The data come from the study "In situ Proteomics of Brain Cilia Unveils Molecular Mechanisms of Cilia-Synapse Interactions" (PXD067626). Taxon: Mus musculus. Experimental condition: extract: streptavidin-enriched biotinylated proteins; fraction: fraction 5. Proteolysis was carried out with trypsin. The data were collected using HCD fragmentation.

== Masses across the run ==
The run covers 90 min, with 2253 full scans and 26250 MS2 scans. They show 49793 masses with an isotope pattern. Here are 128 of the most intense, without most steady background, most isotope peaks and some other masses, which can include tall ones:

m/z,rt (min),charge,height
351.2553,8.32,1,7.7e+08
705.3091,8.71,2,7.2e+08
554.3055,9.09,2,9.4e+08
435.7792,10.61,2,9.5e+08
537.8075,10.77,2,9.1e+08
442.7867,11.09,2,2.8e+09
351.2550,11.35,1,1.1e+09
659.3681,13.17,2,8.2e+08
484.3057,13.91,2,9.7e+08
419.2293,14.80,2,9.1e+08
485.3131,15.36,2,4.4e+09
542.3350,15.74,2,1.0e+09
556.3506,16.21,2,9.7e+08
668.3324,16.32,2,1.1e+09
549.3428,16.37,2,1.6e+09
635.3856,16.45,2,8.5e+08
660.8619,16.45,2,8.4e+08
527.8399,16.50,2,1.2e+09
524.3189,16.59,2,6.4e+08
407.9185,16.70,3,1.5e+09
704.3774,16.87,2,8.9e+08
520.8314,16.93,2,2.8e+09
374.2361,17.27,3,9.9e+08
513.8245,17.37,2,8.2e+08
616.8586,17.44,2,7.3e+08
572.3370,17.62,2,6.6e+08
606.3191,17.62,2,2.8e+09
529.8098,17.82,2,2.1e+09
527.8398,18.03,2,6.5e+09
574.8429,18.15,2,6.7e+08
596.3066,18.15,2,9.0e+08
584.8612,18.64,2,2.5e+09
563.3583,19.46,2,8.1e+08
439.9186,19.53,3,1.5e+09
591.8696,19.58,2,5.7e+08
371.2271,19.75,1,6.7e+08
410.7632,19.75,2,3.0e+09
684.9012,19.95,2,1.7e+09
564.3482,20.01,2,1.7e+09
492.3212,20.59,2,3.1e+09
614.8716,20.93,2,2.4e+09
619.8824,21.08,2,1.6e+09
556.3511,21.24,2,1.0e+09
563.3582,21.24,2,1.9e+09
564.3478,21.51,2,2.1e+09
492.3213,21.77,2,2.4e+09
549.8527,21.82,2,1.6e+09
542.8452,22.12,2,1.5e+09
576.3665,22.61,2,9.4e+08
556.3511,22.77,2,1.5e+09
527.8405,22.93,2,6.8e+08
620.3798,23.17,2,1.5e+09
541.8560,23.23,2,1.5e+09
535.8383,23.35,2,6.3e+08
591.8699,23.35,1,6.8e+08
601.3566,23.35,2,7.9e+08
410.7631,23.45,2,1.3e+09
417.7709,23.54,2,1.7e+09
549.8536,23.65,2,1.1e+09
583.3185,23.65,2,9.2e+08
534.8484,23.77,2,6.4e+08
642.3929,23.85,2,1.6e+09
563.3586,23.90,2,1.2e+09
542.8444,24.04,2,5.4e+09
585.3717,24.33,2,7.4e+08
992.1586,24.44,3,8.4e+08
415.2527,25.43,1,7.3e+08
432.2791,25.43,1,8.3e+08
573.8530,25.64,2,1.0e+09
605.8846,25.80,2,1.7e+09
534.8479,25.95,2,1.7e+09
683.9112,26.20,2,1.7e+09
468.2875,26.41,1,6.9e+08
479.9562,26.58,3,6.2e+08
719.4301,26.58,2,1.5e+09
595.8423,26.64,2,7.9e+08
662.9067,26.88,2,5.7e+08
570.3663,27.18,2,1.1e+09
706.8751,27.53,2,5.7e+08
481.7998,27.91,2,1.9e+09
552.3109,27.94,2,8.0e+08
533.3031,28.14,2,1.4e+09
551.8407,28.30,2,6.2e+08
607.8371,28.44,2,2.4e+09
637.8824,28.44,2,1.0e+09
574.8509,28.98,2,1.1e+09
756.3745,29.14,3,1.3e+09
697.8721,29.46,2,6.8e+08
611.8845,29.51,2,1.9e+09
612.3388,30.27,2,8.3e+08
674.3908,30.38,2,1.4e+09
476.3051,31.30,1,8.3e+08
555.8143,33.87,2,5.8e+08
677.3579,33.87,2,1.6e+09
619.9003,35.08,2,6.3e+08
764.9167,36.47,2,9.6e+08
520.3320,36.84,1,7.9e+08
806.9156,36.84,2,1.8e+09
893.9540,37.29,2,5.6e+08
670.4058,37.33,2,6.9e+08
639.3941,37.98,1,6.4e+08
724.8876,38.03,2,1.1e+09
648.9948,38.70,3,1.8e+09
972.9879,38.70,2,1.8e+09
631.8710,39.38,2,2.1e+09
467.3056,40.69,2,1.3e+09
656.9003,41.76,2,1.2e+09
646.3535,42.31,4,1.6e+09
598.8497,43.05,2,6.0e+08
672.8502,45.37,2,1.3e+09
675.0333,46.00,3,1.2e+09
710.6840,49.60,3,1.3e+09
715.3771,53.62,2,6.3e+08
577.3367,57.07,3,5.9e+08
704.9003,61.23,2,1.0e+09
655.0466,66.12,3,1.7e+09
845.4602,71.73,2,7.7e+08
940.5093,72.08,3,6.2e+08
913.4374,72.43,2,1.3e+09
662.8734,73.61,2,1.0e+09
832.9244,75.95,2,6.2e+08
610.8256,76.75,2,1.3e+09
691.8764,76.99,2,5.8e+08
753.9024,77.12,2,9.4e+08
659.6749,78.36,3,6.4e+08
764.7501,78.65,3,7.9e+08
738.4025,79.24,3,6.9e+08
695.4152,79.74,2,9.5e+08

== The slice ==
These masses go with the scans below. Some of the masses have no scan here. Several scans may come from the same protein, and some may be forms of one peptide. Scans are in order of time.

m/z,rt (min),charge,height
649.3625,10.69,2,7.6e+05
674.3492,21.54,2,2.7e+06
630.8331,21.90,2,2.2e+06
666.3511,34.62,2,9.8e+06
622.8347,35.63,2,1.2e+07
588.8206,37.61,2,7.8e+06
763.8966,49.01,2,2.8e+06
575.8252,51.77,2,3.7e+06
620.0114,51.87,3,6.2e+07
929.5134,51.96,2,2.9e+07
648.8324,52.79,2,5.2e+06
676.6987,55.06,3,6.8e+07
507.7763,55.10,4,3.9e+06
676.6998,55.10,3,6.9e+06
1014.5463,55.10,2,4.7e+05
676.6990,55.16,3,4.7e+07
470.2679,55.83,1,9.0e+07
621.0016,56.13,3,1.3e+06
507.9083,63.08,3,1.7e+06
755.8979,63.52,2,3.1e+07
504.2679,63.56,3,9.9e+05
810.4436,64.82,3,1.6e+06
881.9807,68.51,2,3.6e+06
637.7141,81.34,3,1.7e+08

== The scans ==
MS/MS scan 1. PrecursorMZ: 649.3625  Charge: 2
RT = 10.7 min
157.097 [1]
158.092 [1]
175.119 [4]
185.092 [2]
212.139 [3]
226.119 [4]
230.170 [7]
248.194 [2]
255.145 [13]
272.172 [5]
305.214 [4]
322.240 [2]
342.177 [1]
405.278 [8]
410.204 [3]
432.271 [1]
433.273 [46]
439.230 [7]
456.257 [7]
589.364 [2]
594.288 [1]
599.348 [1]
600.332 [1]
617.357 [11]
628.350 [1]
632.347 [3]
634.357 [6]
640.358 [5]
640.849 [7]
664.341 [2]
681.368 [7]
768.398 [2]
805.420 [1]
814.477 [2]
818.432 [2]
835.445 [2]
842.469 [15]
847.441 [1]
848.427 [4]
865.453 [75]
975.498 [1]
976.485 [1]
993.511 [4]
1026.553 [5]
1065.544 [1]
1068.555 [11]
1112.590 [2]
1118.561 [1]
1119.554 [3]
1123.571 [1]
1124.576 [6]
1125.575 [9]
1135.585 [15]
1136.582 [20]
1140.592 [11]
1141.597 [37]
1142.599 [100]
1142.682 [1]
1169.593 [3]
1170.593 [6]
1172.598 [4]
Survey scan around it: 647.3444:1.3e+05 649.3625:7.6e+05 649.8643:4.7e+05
Candidate sequences:
* [TMTpro]-QPSPQPSPR, probability 99%
From: Serine/arginine repetitive matrix protein 2 (Srrm2, Q8BTI8)
Peak identities:
157.097 int. PS-CO
158.092 y1-NH3
175.119 y1
185.092 int. PS
226.119 int. PQ
255.145 y2-NH3
272.172 y2
305.214 tag ion
342.177 y3-NH3
405.278 a1
410.204 int. PSPQ
433.273 b1
439.230 y4-NH3
456.257 y4
589.364 a3
594.288 int. PSPQPS
599.348 b3-H2O
600.332 b3-NH3
617.357 b3
640.358 precursor-H2O 2+
640.849 precursor-NH3 2+
664.341 y6-NH3
681.368 y6
768.398 y7
814.477 a5
842.469 b5
847.441 y8-H2O
848.427 y8-NH3
865.453 y8
1026.553 b7

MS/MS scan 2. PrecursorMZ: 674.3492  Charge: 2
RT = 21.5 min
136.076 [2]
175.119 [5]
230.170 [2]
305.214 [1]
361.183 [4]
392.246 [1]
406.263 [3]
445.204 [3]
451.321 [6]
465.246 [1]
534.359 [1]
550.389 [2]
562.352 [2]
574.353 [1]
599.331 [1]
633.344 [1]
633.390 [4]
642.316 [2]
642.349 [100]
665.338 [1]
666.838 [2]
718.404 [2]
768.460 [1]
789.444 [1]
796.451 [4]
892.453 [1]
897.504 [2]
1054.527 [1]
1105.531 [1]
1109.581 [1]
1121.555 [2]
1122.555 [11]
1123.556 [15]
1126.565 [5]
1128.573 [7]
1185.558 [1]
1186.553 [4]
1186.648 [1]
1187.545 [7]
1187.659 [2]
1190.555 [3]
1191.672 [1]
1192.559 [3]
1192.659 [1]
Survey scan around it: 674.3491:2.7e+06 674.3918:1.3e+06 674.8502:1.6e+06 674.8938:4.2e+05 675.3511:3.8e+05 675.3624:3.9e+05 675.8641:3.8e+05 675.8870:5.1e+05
Candidate sequences:
* [TMTpro]-SGLAYTM[Oxidation]ER, probability 85%
From: Glutamate dehydrogenase 1, mitochondrial (Glud1, P26443)
Peak identities:
136.076 immonium Y
175.119 y1
305.214 tag ion
392.246 b1
534.359 a3
562.352 b3
633.390 b4
642.349 precursor-CH4SO 2+
665.338 precursor-H2O 2+
768.460 a5
796.451 b5
892.453 y8-CH4SO
897.504 b6
1109.581 b8-CH4SO

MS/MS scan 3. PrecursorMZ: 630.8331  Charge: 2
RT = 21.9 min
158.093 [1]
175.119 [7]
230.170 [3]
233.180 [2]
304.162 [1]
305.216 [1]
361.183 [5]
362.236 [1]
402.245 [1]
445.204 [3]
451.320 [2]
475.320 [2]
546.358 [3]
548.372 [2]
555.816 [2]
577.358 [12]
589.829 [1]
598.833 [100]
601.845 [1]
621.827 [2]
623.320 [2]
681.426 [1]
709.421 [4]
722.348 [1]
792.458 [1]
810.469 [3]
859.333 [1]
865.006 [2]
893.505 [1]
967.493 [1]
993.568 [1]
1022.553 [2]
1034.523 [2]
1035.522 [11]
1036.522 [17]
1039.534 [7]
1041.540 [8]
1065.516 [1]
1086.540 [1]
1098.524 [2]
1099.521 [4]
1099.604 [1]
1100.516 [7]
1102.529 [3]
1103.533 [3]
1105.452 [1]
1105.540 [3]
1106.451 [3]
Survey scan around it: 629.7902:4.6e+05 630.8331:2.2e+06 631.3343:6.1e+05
Compared with scan 2, this peptide measures about 87.03 Da lighter. The peaks in common include that scan's y1. Moved by the same mass: that scan's b3 to 475.320 (b2 here), b4 to 546.358 (b3 here), b5 to 709.421 (b4 here), b6 to 810.469 (b5 here).
Candidate sequences:
* [TMTpro]-GLAYTM[Oxidation]ER, probability 90%
From: Glutamate dehydrogenase 1, mitochondrial (Glud1, P26443)
Peak identities:
158.093 y1-NH3
175.119 y1
304.162 y2
305.216 tag ion
362.236 b1
475.320 b2
546.358 b3
598.833 precursor-CH4SO 2+
621.827 precursor-H2O 2+
681.426 a4
709.421 b4
722.348 y6-CH4SO
792.458 b5-H2O
810.469 b5
893.505 b6-CH4SO
1022.553 b7-CH4SO
1086.540 b7

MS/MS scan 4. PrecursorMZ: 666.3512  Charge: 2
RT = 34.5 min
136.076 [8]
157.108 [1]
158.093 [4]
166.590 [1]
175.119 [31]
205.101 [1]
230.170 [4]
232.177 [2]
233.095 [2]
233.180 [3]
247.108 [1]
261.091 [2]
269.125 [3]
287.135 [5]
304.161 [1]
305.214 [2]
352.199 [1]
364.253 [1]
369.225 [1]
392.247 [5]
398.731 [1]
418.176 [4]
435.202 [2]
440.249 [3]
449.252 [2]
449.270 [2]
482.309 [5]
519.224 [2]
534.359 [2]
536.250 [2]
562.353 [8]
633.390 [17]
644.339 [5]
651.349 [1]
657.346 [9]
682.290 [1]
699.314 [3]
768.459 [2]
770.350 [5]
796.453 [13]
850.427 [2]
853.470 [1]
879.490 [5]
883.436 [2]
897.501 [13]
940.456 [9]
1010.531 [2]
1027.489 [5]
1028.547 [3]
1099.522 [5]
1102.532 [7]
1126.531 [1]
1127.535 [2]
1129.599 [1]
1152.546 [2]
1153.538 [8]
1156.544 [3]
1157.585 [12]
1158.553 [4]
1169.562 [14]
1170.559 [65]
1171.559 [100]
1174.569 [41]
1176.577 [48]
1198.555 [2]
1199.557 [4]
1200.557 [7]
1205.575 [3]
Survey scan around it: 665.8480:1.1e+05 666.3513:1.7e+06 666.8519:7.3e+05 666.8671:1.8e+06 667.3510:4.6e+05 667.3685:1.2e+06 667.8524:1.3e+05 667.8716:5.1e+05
Compared with scan 2, the neutral mass is about 16.00 Da lighter. The peaks in common include that scan's b1, b3, b4, b5, b6 and y1.
Candidate sequences:
* [TMTpro]-SGLAYTMER, probability 99%
From: Glutamate dehydrogenase 1, mitochondrial (Glud1, P26443)
Peak identities:
136.076 immonium Y
157.108 y1-H2O
158.093 y1-NH3
175.119 y1
287.135 y2-NH3
304.161 y2
305.214 tag ion
364.253 a1
392.247 b1
418.176 y3-NH3
435.202 y3
449.270 b2
519.224 y4-NH3
534.359 a3
536.250 y4
562.353 b3
633.390 b4
657.346 precursor-H2O 2+
682.290 y5-NH3
699.314 y5
768.459 a5
770.350 y6
796.453 b5
879.490 b6-H2O
883.436 y7
897.501 b6
940.456 y8
1010.531 b7-H2O
1028.547 b7
1157.585 b8

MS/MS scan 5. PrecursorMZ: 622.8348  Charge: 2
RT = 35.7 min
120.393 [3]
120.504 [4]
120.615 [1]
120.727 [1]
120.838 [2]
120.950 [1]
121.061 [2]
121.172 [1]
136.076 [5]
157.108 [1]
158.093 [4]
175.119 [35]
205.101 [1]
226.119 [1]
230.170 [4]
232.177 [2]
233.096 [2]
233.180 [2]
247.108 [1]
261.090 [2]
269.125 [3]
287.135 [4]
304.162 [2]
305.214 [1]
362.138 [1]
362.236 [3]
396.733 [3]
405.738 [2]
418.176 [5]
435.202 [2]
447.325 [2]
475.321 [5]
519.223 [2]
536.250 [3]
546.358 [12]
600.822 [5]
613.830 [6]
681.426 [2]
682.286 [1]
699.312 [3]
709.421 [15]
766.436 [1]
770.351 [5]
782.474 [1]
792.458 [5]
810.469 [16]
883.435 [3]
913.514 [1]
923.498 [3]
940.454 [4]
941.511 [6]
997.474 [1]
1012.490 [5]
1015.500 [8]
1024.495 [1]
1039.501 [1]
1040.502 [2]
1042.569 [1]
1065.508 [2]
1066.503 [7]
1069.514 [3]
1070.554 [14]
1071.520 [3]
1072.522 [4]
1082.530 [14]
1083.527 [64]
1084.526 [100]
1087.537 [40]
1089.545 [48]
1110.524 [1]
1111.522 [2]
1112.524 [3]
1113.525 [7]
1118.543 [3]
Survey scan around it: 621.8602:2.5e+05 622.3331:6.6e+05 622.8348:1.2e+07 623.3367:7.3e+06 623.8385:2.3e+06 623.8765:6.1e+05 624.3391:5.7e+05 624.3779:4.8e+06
Compared with scan 3, the neutral mass is about 16.00 Da lighter. Recurring here: scan 3's b1, b2, b3, b4, b5, y1 and y2. Moved by the same mass: scan 3's b7 to 1070.554.
Candidate sequences:
* [TMTpro]-GLAYTMER, probability 99%
From: Glutamate dehydrogenase 1, mitochondrial (Glud1, P26443)
Peak identities:
136.076 immonium Y
157.108 y1-H2O
158.093 y1-NH3
175.119 y1
287.135 y2-NH3
304.162 y2
305.214 tag ion
362.138 int. TME
362.236 b1
418.176 y3-NH3
435.202 y3
447.325 a2
475.321 b2
519.223 y4-NH3
536.250 y4
546.358 b3
613.830 precursor-H2O 2+
681.426 a4
682.286 y5-NH3
699.312 y5
709.421 b4
770.351 y6
782.474 a5
792.458 b5-H2O
810.469 b5
883.435 y7
913.514 a6
923.498 b6-H2O
941.511 b6
1070.554 b7

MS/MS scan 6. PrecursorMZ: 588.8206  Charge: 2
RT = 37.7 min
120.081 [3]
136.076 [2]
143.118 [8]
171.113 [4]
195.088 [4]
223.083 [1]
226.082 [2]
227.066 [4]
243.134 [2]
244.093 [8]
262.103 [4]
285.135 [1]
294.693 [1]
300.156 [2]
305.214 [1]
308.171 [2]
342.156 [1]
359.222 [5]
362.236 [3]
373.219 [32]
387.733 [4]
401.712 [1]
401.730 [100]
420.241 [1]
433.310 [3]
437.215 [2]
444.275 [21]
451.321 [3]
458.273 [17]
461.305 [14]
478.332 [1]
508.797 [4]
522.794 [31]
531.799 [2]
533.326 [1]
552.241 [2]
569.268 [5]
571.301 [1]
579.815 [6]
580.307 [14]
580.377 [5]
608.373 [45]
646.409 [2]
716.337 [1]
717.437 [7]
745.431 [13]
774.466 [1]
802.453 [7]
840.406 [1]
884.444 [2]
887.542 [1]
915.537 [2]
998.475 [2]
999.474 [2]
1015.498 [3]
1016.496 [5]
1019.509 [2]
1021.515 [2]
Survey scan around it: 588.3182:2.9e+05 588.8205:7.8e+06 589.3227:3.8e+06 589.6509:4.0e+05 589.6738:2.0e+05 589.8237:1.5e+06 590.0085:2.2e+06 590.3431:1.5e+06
Candidate sequences:
* [TMTpro]-GVFHGIEN, probability 99%
From: Glutamate dehydrogenase 1, mitochondrial (Glud1, P26443)
Peak identities:
120.081 immonium F
143.118 int. GI-CO
171.113 int. GI
195.088 int. HG
243.134 int. IE
244.093 y2-H2O
262.103 y2
285.135 y5 2+
300.156 int. GIE
305.214 tag ion
308.171 int. HGI
342.156 int. FHG
362.236 b1
373.219 b4 2+
401.730 b5 2+
433.310 a2
437.215 int. HGIE
458.273 b6 2+
461.305 b2
522.794 b7 2+
552.241 y5-NH3
569.268 y5
579.815 precursor-H2O 2+
580.307 precursor-NH3 2+
580.377 a3
608.373 b3
716.337 y6
717.437 a4
745.431 b4
802.453 b5
887.542 a6
915.537 b6

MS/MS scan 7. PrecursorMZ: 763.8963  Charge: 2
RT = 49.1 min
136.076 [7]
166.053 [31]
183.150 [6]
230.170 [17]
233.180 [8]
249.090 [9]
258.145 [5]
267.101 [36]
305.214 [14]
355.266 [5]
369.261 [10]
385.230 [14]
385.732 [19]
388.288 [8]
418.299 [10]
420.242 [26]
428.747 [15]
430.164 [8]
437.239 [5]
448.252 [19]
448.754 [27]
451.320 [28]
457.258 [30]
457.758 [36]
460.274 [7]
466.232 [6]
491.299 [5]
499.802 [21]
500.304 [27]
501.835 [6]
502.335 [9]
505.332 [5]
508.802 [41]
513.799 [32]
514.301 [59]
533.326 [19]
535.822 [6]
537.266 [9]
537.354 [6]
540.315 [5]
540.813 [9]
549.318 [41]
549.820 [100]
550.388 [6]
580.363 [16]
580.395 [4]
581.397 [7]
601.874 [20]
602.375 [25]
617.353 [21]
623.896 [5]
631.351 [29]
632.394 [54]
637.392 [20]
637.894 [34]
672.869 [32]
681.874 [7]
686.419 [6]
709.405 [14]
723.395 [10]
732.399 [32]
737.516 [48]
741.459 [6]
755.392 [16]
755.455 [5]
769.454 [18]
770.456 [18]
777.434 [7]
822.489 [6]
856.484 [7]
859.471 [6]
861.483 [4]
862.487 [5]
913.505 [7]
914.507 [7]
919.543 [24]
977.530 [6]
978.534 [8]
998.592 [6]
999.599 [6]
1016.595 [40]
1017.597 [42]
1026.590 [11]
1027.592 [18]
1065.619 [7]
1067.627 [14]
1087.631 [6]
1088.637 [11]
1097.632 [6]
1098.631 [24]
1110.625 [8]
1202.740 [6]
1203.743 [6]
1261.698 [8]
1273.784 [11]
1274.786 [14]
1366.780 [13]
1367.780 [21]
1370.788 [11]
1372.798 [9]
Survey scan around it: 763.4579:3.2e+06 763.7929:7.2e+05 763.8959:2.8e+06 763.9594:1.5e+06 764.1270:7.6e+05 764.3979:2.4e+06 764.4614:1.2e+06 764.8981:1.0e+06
Candidate sequences:
* [TMTpro]-DIVHSGLAYTM[Oxidation], probability 99%
From: Glutamate dehydrogenase 1, mitochondrial (Glud1, P26443)
Peak identities:
136.076 immonium Y
166.053 y1
249.090 y2-H2O
258.145 int. SGL
267.101 y2
305.214 tag ion
420.242 b1
428.747 b5 2+
430.164 y3
448.252 b6-H2O 2+
457.258 b6 2+
505.332 a2
513.799 b7 2+
533.326 b2
540.315 b8-H2O 2+
549.318 b8 2+
632.394 b3
741.459 a4
769.454 b4
856.484 b5
913.505 b6
914.507 b6 isotope
998.592 a7
999.599 a7 isotope
1026.590 b7
1097.632 b8

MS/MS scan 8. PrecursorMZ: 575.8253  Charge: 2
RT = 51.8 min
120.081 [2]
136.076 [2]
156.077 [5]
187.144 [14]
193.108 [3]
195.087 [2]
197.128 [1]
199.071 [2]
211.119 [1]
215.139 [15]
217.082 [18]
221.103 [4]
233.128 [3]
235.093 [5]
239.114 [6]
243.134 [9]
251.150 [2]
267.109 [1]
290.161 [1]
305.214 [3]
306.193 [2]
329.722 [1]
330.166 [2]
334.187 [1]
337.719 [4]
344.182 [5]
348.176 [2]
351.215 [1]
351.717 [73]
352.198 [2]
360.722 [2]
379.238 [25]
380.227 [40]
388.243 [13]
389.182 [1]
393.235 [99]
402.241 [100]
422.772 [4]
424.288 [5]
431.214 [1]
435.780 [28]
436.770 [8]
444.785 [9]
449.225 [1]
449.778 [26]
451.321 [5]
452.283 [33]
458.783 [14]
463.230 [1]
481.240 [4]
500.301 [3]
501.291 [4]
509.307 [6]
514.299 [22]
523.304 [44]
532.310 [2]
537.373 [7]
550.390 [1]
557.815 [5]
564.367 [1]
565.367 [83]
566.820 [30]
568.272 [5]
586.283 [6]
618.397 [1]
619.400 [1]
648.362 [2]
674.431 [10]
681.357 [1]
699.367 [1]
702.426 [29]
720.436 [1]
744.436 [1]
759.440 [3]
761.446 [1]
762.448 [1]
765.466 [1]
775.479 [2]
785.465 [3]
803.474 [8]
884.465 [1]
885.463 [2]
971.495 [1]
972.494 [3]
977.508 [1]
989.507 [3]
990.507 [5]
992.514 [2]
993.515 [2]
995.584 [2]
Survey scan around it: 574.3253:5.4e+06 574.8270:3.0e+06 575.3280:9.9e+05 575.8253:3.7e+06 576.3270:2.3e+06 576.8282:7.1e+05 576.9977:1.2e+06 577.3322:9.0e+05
Candidate sequences:
* [TMTpro]-FIHTLES, probability 99%
From: Plexin-B1 (Plxnb1, Q8CJH3)
Peak identities:
120.081 immonium F
187.144 int. TL-CO
197.128 int. TL-H2O
211.119 int. HT-CO
215.139 int. TL
217.082 y2-H2O
221.103 int. HT-H2O
235.093 y2
239.114 int. HT
243.134 int. LE
251.150 int. IH
305.214 tag ion
330.166 y3-H2O
334.187 int. IHT-H2O
344.182 int. TLE
348.176 y3
352.198 int. IHT
393.235 b4-H2O 2+
402.241 b4 2+
424.288 a1
431.214 y4-H2O
449.225 y4
449.778 b5-H2O 2+
452.283 b1
458.783 b5 2+
481.240 int. HTLE
514.299 b6-H2O 2+
523.304 b6 2+
537.373 a2
565.367 b2
566.820 precursor-H2O 2+
568.272 y5-H2O
586.283 y5
674.431 a3
681.357 y6-H2O
699.367 y6
702.426 b3
775.479 a4
785.465 b4-H2O
803.474 b4

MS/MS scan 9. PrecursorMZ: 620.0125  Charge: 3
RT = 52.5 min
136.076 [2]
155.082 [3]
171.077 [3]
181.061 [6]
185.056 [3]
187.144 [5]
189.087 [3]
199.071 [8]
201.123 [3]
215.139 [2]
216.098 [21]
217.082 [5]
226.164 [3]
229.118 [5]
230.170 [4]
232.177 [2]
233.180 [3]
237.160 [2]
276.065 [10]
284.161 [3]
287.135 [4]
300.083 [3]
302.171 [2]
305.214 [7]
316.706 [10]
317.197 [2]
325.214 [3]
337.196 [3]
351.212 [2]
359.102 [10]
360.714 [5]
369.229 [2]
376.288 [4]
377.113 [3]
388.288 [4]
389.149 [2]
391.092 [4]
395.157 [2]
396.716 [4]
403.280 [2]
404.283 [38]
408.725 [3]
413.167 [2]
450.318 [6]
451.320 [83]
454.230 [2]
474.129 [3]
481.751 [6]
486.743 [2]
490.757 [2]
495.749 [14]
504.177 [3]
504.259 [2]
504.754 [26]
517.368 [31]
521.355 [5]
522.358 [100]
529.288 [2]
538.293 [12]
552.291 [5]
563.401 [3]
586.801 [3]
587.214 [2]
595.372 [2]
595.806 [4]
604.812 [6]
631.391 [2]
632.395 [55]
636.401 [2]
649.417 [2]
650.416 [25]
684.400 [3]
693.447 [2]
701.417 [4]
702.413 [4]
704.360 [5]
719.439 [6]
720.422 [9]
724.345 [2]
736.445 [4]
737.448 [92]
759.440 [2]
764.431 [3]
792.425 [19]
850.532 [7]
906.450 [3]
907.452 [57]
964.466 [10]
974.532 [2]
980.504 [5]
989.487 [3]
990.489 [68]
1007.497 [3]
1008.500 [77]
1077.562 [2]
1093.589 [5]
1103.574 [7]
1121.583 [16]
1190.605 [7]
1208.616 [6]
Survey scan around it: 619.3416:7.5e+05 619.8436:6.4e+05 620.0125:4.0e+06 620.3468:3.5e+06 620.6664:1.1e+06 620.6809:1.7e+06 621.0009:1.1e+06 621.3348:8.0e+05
Candidate sequences:
* [TMTpro]-VLDC[Carbamidomethyl]DTISQAK[TMTpro], probability 99%
From: Plexin-B1 (Plxnb1, Q8CJH3)
Peak identities:
187.144 int. TI-CO
189.087 int. DT-CO
199.071 int. DT-H2O
201.123 int. IS
215.139 int. TI
216.098 int. SQ
217.082 int. DT
226.164 y1 2+
229.118 int. LD
276.065 int. DC[Carbamidomethyl]
284.161 int. TIS-H2O
287.135 int. SQA
302.171 int. TIS
305.214 tag ion
317.197 y3-NH3 2+
359.102 int. C[Carbamidomethyl]DT-H2O
360.714 y4-NH3 2+
369.229 y4 2+
376.288 a1
377.113 int. C[Carbamidomethyl]DT
389.149 int. LDC[Carbamidomethyl]
391.092 int. DC[Carbamidomethyl]D
404.283 b1
451.320 y1
504.177 int. LDC[Carbamidomethyl]D
517.368 b2
522.358 y2
604.812 y8-H2O 2+
632.395 b3
650.416 y3
719.439 y4-H2O
720.422 y4-NH3
737.448 y4
764.431 a4
792.425 b4
850.532 y5
907.452 b5
980.504 a6
990.489 b6-H2O
1008.500 b6
1093.589 a7
1103.574 b7-H2O
1121.583 b7
1190.605 b8-H2O
1208.616 b8

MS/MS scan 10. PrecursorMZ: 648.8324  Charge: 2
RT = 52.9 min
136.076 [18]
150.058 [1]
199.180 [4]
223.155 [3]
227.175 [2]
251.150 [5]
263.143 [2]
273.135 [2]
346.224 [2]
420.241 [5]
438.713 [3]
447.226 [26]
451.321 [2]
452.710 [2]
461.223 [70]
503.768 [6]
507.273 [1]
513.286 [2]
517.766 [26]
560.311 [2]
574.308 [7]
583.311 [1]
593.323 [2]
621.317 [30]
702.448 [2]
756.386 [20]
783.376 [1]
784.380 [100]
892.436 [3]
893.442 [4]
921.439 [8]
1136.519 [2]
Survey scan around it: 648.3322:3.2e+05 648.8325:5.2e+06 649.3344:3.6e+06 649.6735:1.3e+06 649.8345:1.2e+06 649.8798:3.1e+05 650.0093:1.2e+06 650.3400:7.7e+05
Candidate sequences:
* [TMTpro]-DSNYHLLM, probability 99%
From: Glutamate dehydrogenase 1, mitochondrial (Glud1, P26443)
Peak identities:
136.076 immonium Y
150.058 y1
199.180 int. LL-CO
223.155 int. HL-CO
227.175 int. LL
251.150 int. HL
263.143 y2
420.241 b1
452.710 b5-NH3 2+
461.223 b5 2+
507.273 b2
513.286 y4
517.766 b6 2+
574.308 b7 2+
593.323 a3
621.317 b3
756.386 a4
784.380 b4
893.442 a5
921.439 b5

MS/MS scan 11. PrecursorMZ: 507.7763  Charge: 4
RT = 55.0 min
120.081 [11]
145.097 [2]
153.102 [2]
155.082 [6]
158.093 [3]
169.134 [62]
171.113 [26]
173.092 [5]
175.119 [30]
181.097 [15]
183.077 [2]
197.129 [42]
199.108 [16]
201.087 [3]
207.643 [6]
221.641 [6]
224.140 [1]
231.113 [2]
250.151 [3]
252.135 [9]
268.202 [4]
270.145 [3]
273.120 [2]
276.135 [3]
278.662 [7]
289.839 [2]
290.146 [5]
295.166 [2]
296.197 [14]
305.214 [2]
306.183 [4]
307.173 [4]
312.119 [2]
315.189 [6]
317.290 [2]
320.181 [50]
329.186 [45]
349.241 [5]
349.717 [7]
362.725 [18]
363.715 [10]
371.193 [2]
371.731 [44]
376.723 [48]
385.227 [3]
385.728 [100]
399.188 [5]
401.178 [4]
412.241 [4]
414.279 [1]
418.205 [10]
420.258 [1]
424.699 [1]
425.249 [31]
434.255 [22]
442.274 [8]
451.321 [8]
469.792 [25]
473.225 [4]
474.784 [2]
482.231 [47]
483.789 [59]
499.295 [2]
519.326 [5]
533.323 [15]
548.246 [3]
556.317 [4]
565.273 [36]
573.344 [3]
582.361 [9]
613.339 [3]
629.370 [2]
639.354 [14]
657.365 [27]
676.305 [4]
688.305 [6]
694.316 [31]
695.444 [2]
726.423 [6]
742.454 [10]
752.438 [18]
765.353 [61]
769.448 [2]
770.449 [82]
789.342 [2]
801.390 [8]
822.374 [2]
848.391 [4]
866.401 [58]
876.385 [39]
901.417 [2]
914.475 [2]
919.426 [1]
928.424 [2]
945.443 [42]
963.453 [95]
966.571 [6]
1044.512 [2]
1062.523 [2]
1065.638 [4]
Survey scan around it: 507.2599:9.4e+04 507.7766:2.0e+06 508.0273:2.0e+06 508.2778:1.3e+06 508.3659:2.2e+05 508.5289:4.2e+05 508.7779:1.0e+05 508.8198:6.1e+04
Candidate sequences:
* [TMTpro]-HGGTIPVVPTAEFQDR, probability 99%
From: Glutamate dehydrogenase 1, mitochondrial (Glud1, P26443)
Peak identities:
120.081 immonium F
145.097 int. TA-CO
155.082 int. TA-H2O
158.093 y1-NH3
169.134 int. PV-CO
171.113 int. PT-CO
173.092 int. TA
175.119 y1
181.097 int. PT-H2O
183.077 int. AE-H2O
197.129 int. PV
199.108 int. PT
201.087 int. AE
221.641 b1 2+
250.151 b2 2+
252.135 int. PTA-H2O
270.145 int. PTA
273.120 y2-NH3
276.135 int. FQ
278.662 b3 2+
290.146 y2
296.197 int. PVV
305.214 tag ion
320.181 b4-H2O 2+
329.186 b4 2+
376.723 b5-H2O 2+
385.728 b5 2+
399.188 int. PTAE
401.178 y3-NH3
414.279 a1
418.205 y3
424.699 y7-H2O 2+
425.249 b6-H2O 2+
434.255 b6 2+
442.274 b1
473.225 y8-H2O 2+
474.784 b7-H2O 2+
482.231 y8 2+
483.789 b7 2+
499.295 b2
533.323 b8 2+
548.246 y4-NH3
556.317 b3
565.273 y4
629.370 a4
639.354 b4-H2O
657.365 b4
676.305 y5-H2O
694.316 y5
742.454 a5
752.438 b5-H2O
765.353 y6
770.449 b5
848.391 y7-H2O
866.401 y7
945.443 y8-H2O
963.453 y8
966.571 b7
1044.512 y9-H2O
1062.523 y9
1065.638 b8

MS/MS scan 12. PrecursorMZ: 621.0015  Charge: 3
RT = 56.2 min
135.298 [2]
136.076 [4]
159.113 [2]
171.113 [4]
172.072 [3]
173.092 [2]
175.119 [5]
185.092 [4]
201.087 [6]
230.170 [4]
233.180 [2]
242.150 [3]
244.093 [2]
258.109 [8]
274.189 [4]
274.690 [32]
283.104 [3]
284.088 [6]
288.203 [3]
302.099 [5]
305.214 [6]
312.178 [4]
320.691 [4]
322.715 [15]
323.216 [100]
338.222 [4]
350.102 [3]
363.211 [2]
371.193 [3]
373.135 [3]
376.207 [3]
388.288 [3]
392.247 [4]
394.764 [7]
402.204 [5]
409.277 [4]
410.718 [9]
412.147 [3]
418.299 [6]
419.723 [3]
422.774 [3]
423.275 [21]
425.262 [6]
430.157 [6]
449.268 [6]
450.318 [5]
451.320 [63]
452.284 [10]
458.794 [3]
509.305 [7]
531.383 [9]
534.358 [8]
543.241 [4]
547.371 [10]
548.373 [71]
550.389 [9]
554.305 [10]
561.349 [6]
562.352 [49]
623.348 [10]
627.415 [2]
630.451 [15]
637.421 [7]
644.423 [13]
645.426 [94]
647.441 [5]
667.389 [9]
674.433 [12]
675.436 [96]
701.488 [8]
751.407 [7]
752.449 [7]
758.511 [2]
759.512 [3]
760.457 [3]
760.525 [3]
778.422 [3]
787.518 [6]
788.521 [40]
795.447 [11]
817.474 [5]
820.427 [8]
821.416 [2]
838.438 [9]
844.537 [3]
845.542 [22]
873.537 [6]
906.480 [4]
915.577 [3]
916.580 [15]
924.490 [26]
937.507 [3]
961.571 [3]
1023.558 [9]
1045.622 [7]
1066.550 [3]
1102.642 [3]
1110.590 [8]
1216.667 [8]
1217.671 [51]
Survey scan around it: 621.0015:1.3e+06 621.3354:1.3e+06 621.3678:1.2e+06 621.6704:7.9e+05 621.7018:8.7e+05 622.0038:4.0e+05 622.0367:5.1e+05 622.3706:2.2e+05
Candidate sequences:
* [TMTpro]-FGNQSVEQIEHLR, probability 90%
From: TBC1 domain family member 8 (Tbc1d8, Q9Z1A9)
Peak identities:
175.119 y1
288.203 y2
305.214 tag ion
425.262 y3
452.284 b1
509.305 b2
554.305 y4
623.348 b3
667.389 y5
751.407 b4
778.422 y6-NH3
795.447 y6
820.427 b5-H2O
821.416 b5-NH3
838.438 b5
906.480 y7-H2O
924.490 y7
937.507 b6
1023.558 y8
1066.550 b7
1110.590 y9

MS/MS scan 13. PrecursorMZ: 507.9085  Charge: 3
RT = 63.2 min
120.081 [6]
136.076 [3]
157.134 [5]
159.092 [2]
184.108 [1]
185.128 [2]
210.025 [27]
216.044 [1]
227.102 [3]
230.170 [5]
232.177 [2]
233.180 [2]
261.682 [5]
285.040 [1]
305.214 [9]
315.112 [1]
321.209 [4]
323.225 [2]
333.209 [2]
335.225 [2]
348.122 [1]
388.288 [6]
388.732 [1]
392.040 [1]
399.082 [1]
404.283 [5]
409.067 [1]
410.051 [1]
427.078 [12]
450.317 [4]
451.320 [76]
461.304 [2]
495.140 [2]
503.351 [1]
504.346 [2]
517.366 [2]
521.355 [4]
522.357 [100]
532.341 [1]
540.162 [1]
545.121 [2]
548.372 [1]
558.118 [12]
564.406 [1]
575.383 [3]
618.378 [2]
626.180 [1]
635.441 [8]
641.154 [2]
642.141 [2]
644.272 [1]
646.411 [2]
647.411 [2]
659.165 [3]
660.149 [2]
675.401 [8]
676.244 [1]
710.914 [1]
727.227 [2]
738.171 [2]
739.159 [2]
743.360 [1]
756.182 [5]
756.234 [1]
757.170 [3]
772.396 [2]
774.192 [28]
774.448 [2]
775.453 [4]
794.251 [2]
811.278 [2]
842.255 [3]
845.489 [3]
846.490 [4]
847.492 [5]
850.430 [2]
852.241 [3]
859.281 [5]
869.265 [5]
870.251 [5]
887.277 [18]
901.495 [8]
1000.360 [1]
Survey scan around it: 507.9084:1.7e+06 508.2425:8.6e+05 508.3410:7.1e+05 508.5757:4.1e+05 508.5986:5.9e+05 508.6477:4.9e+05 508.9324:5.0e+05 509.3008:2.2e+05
Candidate sequences: no confident match

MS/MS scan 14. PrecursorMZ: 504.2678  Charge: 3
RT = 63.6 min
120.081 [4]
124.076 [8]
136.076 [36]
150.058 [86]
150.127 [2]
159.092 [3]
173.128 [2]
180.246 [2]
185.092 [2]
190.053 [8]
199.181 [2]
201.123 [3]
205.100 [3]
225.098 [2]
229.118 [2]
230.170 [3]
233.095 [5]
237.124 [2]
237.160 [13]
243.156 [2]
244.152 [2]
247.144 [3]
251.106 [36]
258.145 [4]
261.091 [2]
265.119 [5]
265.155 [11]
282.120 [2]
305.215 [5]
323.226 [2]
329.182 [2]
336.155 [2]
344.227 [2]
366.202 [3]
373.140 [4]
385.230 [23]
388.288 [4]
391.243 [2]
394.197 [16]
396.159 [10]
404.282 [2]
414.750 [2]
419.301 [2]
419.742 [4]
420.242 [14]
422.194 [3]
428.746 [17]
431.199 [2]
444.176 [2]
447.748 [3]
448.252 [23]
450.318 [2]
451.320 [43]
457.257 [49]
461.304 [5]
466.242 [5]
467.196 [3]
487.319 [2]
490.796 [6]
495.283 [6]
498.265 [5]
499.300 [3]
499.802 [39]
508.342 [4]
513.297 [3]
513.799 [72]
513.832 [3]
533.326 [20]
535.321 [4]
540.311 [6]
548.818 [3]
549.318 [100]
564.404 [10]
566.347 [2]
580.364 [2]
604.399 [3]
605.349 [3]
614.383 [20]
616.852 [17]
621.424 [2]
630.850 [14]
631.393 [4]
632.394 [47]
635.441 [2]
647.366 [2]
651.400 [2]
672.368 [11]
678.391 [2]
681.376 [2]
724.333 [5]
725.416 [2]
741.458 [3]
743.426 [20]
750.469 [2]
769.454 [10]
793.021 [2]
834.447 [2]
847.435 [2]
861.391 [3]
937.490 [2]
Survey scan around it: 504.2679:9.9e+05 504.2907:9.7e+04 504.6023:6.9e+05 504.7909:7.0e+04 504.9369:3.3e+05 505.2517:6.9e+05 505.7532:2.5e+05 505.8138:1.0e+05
Relative to scan 7, the neutral mass is about 16.00 Da lighter. Recurring here: that scan's b1, b2, b3, b4, b5 2+, b6 2+, b7 2+ and b8 2+. Shifted by that mass: that scan's y1 to 150.058, y2 to 251.106.
Candidate sequences:
* [TMTpro]-DIVHSGLAYTM, probability 99%
From: Glutamate dehydrogenase 1, mitochondrial (Glud1, P26443)
Peak identities:
136.076 immonium Y
150.058 y1
225.098 int. HS
233.095 y2-H2O
237.124 int. YT-CO
251.106 y2
258.145 int. SGL
265.119 int. YT
282.120 int. HSG
305.215 tag ion
329.182 int. SGLA
336.155 int. AYT
385.230 b4 2+
396.159 y3-H2O
419.742 b5-H2O 2+
420.242 b1
428.746 b5 2+
431.199 y8-H2O 2+
448.252 b6-H2O 2+
457.257 b6 2+
467.196 y4-H2O
498.265 precursor-H2O 3+
513.799 b7 2+
533.326 b2
540.311 b8-H2O 2+
549.318 b8 2+
604.399 a3
614.383 b3-H2O
630.850 b9 2+
632.394 b3
672.368 b10-H2O 2+
681.376 b10 2+
724.333 y7-H2O
741.458 a4
769.454 b4
861.391 y8-H2O

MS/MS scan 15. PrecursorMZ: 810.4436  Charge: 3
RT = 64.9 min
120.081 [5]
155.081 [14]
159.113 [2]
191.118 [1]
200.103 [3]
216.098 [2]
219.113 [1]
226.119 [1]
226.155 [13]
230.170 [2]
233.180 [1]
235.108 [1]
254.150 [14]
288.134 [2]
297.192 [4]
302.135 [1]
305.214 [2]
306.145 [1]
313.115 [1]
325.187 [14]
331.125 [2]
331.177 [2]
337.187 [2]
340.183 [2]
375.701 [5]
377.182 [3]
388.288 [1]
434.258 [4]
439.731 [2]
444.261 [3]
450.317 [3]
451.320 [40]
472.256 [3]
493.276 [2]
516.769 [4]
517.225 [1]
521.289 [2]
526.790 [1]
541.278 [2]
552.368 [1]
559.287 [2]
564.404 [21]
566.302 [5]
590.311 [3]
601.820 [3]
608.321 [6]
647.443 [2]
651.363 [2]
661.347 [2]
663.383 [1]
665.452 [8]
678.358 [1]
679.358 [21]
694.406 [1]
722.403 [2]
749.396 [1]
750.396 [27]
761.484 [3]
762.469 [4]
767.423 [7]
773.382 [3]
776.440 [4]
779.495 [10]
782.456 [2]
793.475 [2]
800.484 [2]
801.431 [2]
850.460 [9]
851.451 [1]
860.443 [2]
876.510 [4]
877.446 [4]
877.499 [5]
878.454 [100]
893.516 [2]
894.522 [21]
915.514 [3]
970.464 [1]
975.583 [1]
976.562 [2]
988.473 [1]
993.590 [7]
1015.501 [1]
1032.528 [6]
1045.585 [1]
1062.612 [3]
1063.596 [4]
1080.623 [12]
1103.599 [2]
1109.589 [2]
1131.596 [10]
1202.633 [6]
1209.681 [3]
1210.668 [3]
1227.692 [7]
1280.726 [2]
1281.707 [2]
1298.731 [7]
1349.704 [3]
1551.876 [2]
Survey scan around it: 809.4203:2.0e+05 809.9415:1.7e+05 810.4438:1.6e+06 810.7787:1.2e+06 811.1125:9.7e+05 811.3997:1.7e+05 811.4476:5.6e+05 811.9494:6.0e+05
Candidate sequences:
* [TMTpro]-ESSAAQPGVAFSVDNTIK[TMTpro], probability 99%
From: Leucine-rich repeat protein SHOC-2 (Shoc2, O88520)
Peak identities:
120.081 immonium F
155.081 int. PG
191.118 int. AF-CO
200.103 int. AQ
216.098 int. NT
219.113 int. AF
226.119 int. QP
235.108 int. FS
254.150 int. PGV
288.134 int. AFS-H2O
302.135 int. SVD
305.214 tag ion
306.145 int. AFS
313.115 int. DNT-H2O
325.187 int. PGVA
331.125 int. DNT
434.258 b1
451.320 y1
472.256 int. PGVAF
521.289 b2
559.287 int. PGVAFS
564.404 y2
590.311 b3-H2O
608.321 b3
647.443 y3-H2O
651.363 a4
661.347 b4-H2O
665.452 y3
679.358 b4
722.403 a5
750.396 b5
761.484 y4-H2O
762.469 y4-NH3
776.440 y12 2+
779.495 y4
850.460 a6
860.443 b6-H2O
876.510 y5-H2O
877.499 y5-NH3
878.454 b6
894.522 y5
975.583 y6-H2O
976.562 y6-NH3
993.590 y6
1015.501 b8-NH3
1032.528 b8
1062.612 y7-H2O
1063.596 y7-NH3
1080.623 y7
1103.599 a9
1131.596 b9
1202.633 b10
1209.681 y8-H2O
1210.668 y8-NH3
1227.692 y8
1280.726 y9-H2O
1281.707 y9-NH3
1298.731 y9
1349.704 b11
1551.876 y12

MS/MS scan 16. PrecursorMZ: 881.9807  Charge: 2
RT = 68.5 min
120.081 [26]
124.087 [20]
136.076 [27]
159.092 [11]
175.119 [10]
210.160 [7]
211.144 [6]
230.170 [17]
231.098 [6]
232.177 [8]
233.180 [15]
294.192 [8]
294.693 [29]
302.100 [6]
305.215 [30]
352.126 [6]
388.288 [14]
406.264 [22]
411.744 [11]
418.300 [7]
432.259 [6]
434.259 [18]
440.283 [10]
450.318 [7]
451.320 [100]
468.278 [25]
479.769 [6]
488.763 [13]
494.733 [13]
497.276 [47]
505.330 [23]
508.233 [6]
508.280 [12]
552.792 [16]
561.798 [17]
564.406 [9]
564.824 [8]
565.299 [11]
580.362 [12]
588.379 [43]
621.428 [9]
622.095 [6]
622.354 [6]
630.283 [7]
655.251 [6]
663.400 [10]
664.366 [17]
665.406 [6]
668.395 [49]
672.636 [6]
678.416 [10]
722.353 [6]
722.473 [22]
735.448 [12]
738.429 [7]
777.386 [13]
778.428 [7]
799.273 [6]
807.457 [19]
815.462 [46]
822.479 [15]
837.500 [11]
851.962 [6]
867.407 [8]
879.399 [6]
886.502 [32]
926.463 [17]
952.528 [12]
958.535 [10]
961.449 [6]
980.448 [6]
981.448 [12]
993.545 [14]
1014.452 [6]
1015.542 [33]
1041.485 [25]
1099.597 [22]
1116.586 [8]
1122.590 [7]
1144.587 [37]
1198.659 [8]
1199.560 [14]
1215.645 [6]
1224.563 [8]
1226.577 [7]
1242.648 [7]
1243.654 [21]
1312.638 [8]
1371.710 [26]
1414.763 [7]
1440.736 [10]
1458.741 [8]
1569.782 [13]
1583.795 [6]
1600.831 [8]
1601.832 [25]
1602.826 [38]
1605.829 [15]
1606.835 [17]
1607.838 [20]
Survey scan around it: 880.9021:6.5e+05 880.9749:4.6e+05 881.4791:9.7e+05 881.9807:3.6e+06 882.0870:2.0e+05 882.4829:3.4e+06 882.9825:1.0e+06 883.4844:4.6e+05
Candidate sequences:
* [TMTpro]-EMVFDDTGLK[TMTpro], probability 99%
From: Tyrosine-protein phosphatase non-receptor type 1 (Ptpn1, P35821)
Peak identities:
120.081 immonium F
305.215 tag ion
406.264 a1
434.259 b1
451.320 y1
564.406 y2
565.299 b2
621.428 y3
664.366 b3
722.473 y4
837.500 y5
926.463 b5
952.528 y6
1041.485 b6
1099.597 y7
1198.659 y8
1199.560 b8
1312.638 b9

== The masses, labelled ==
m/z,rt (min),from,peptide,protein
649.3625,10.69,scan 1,[TMTpro]-QPSPQPSPR,Srrm2
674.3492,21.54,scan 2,[TMTpro]-SGLAYTM[Oxidation]ER,Glud1
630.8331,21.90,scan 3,[TMTpro]-GLAYTM[Oxidation]ER,Glud1
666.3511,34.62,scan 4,[TMTpro]-SGLAYTMER,Glud1
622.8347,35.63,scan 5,[TMTpro]-GLAYTMER,Glud1
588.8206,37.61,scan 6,[TMTpro]-GVFHGIEN,Glud1
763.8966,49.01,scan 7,[TMTpro]-DIVHSGLAYTM[Oxidation],Glud1
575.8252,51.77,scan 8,[TMTpro]-FIHTLES,Plxnb1
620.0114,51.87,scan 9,[TMTpro]-VLDC[Carbamidomethyl]DTISQAK[TMTpro],Plxnb1
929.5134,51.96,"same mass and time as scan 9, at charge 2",[TMTpro]-VLDC[Carbamidomethyl]DTISQAK[TMTpro],Plxnb1
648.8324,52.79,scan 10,[TMTpro]-DSNYHLLM,Glud1
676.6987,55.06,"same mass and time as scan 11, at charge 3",[TMTpro]-HGGTIPVVPTAEFQDR,Glud1
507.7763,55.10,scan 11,[TMTpro]-HGGTIPVVPTAEFQDR,Glud1
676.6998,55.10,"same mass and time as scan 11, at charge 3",[TMTpro]-HGGTIPVVPTAEFQDR,Glud1
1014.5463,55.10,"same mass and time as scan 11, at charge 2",[TMTpro]-HGGTIPVVPTAEFQDR,Glud1
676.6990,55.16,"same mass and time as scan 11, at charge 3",[TMTpro]-HGGTIPVVPTAEFQDR,Glud1
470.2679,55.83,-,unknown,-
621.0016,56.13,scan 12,[TMTpro]-FGNQSVEQIEHLR,Tbc1d8
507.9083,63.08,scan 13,unknown,-
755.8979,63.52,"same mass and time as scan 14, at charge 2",[TMTpro]-DIVHSGLAYTM,Glud1
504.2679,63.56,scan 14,[TMTpro]-DIVHSGLAYTM,Glud1
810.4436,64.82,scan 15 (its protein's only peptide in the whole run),[TMTpro]-ESSAAQPGVAFSVDNTIK[TMTpro],Shoc2 (rests on one peptide)
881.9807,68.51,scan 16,[TMTpro]-EMVFDDTGLK[TMTpro],Ptpn1
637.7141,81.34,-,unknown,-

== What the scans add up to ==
- Scans 2, 3, 4, 5, 6, 7, 10, 11 and 14: 6 peptides of Glutamate dehydrogenase 1, mitochondrial (Glud1, P26443). These scans cover residues 275-282, 461-468, 481-496 and 504-516 of its 558 residues.
- Scans 8 and 9: 2 peptides of Plexin-B1 (Plxnb1, Q8CJH3). These scans cover residues 1603-1609 and 1755-1765 of its 2119 residues.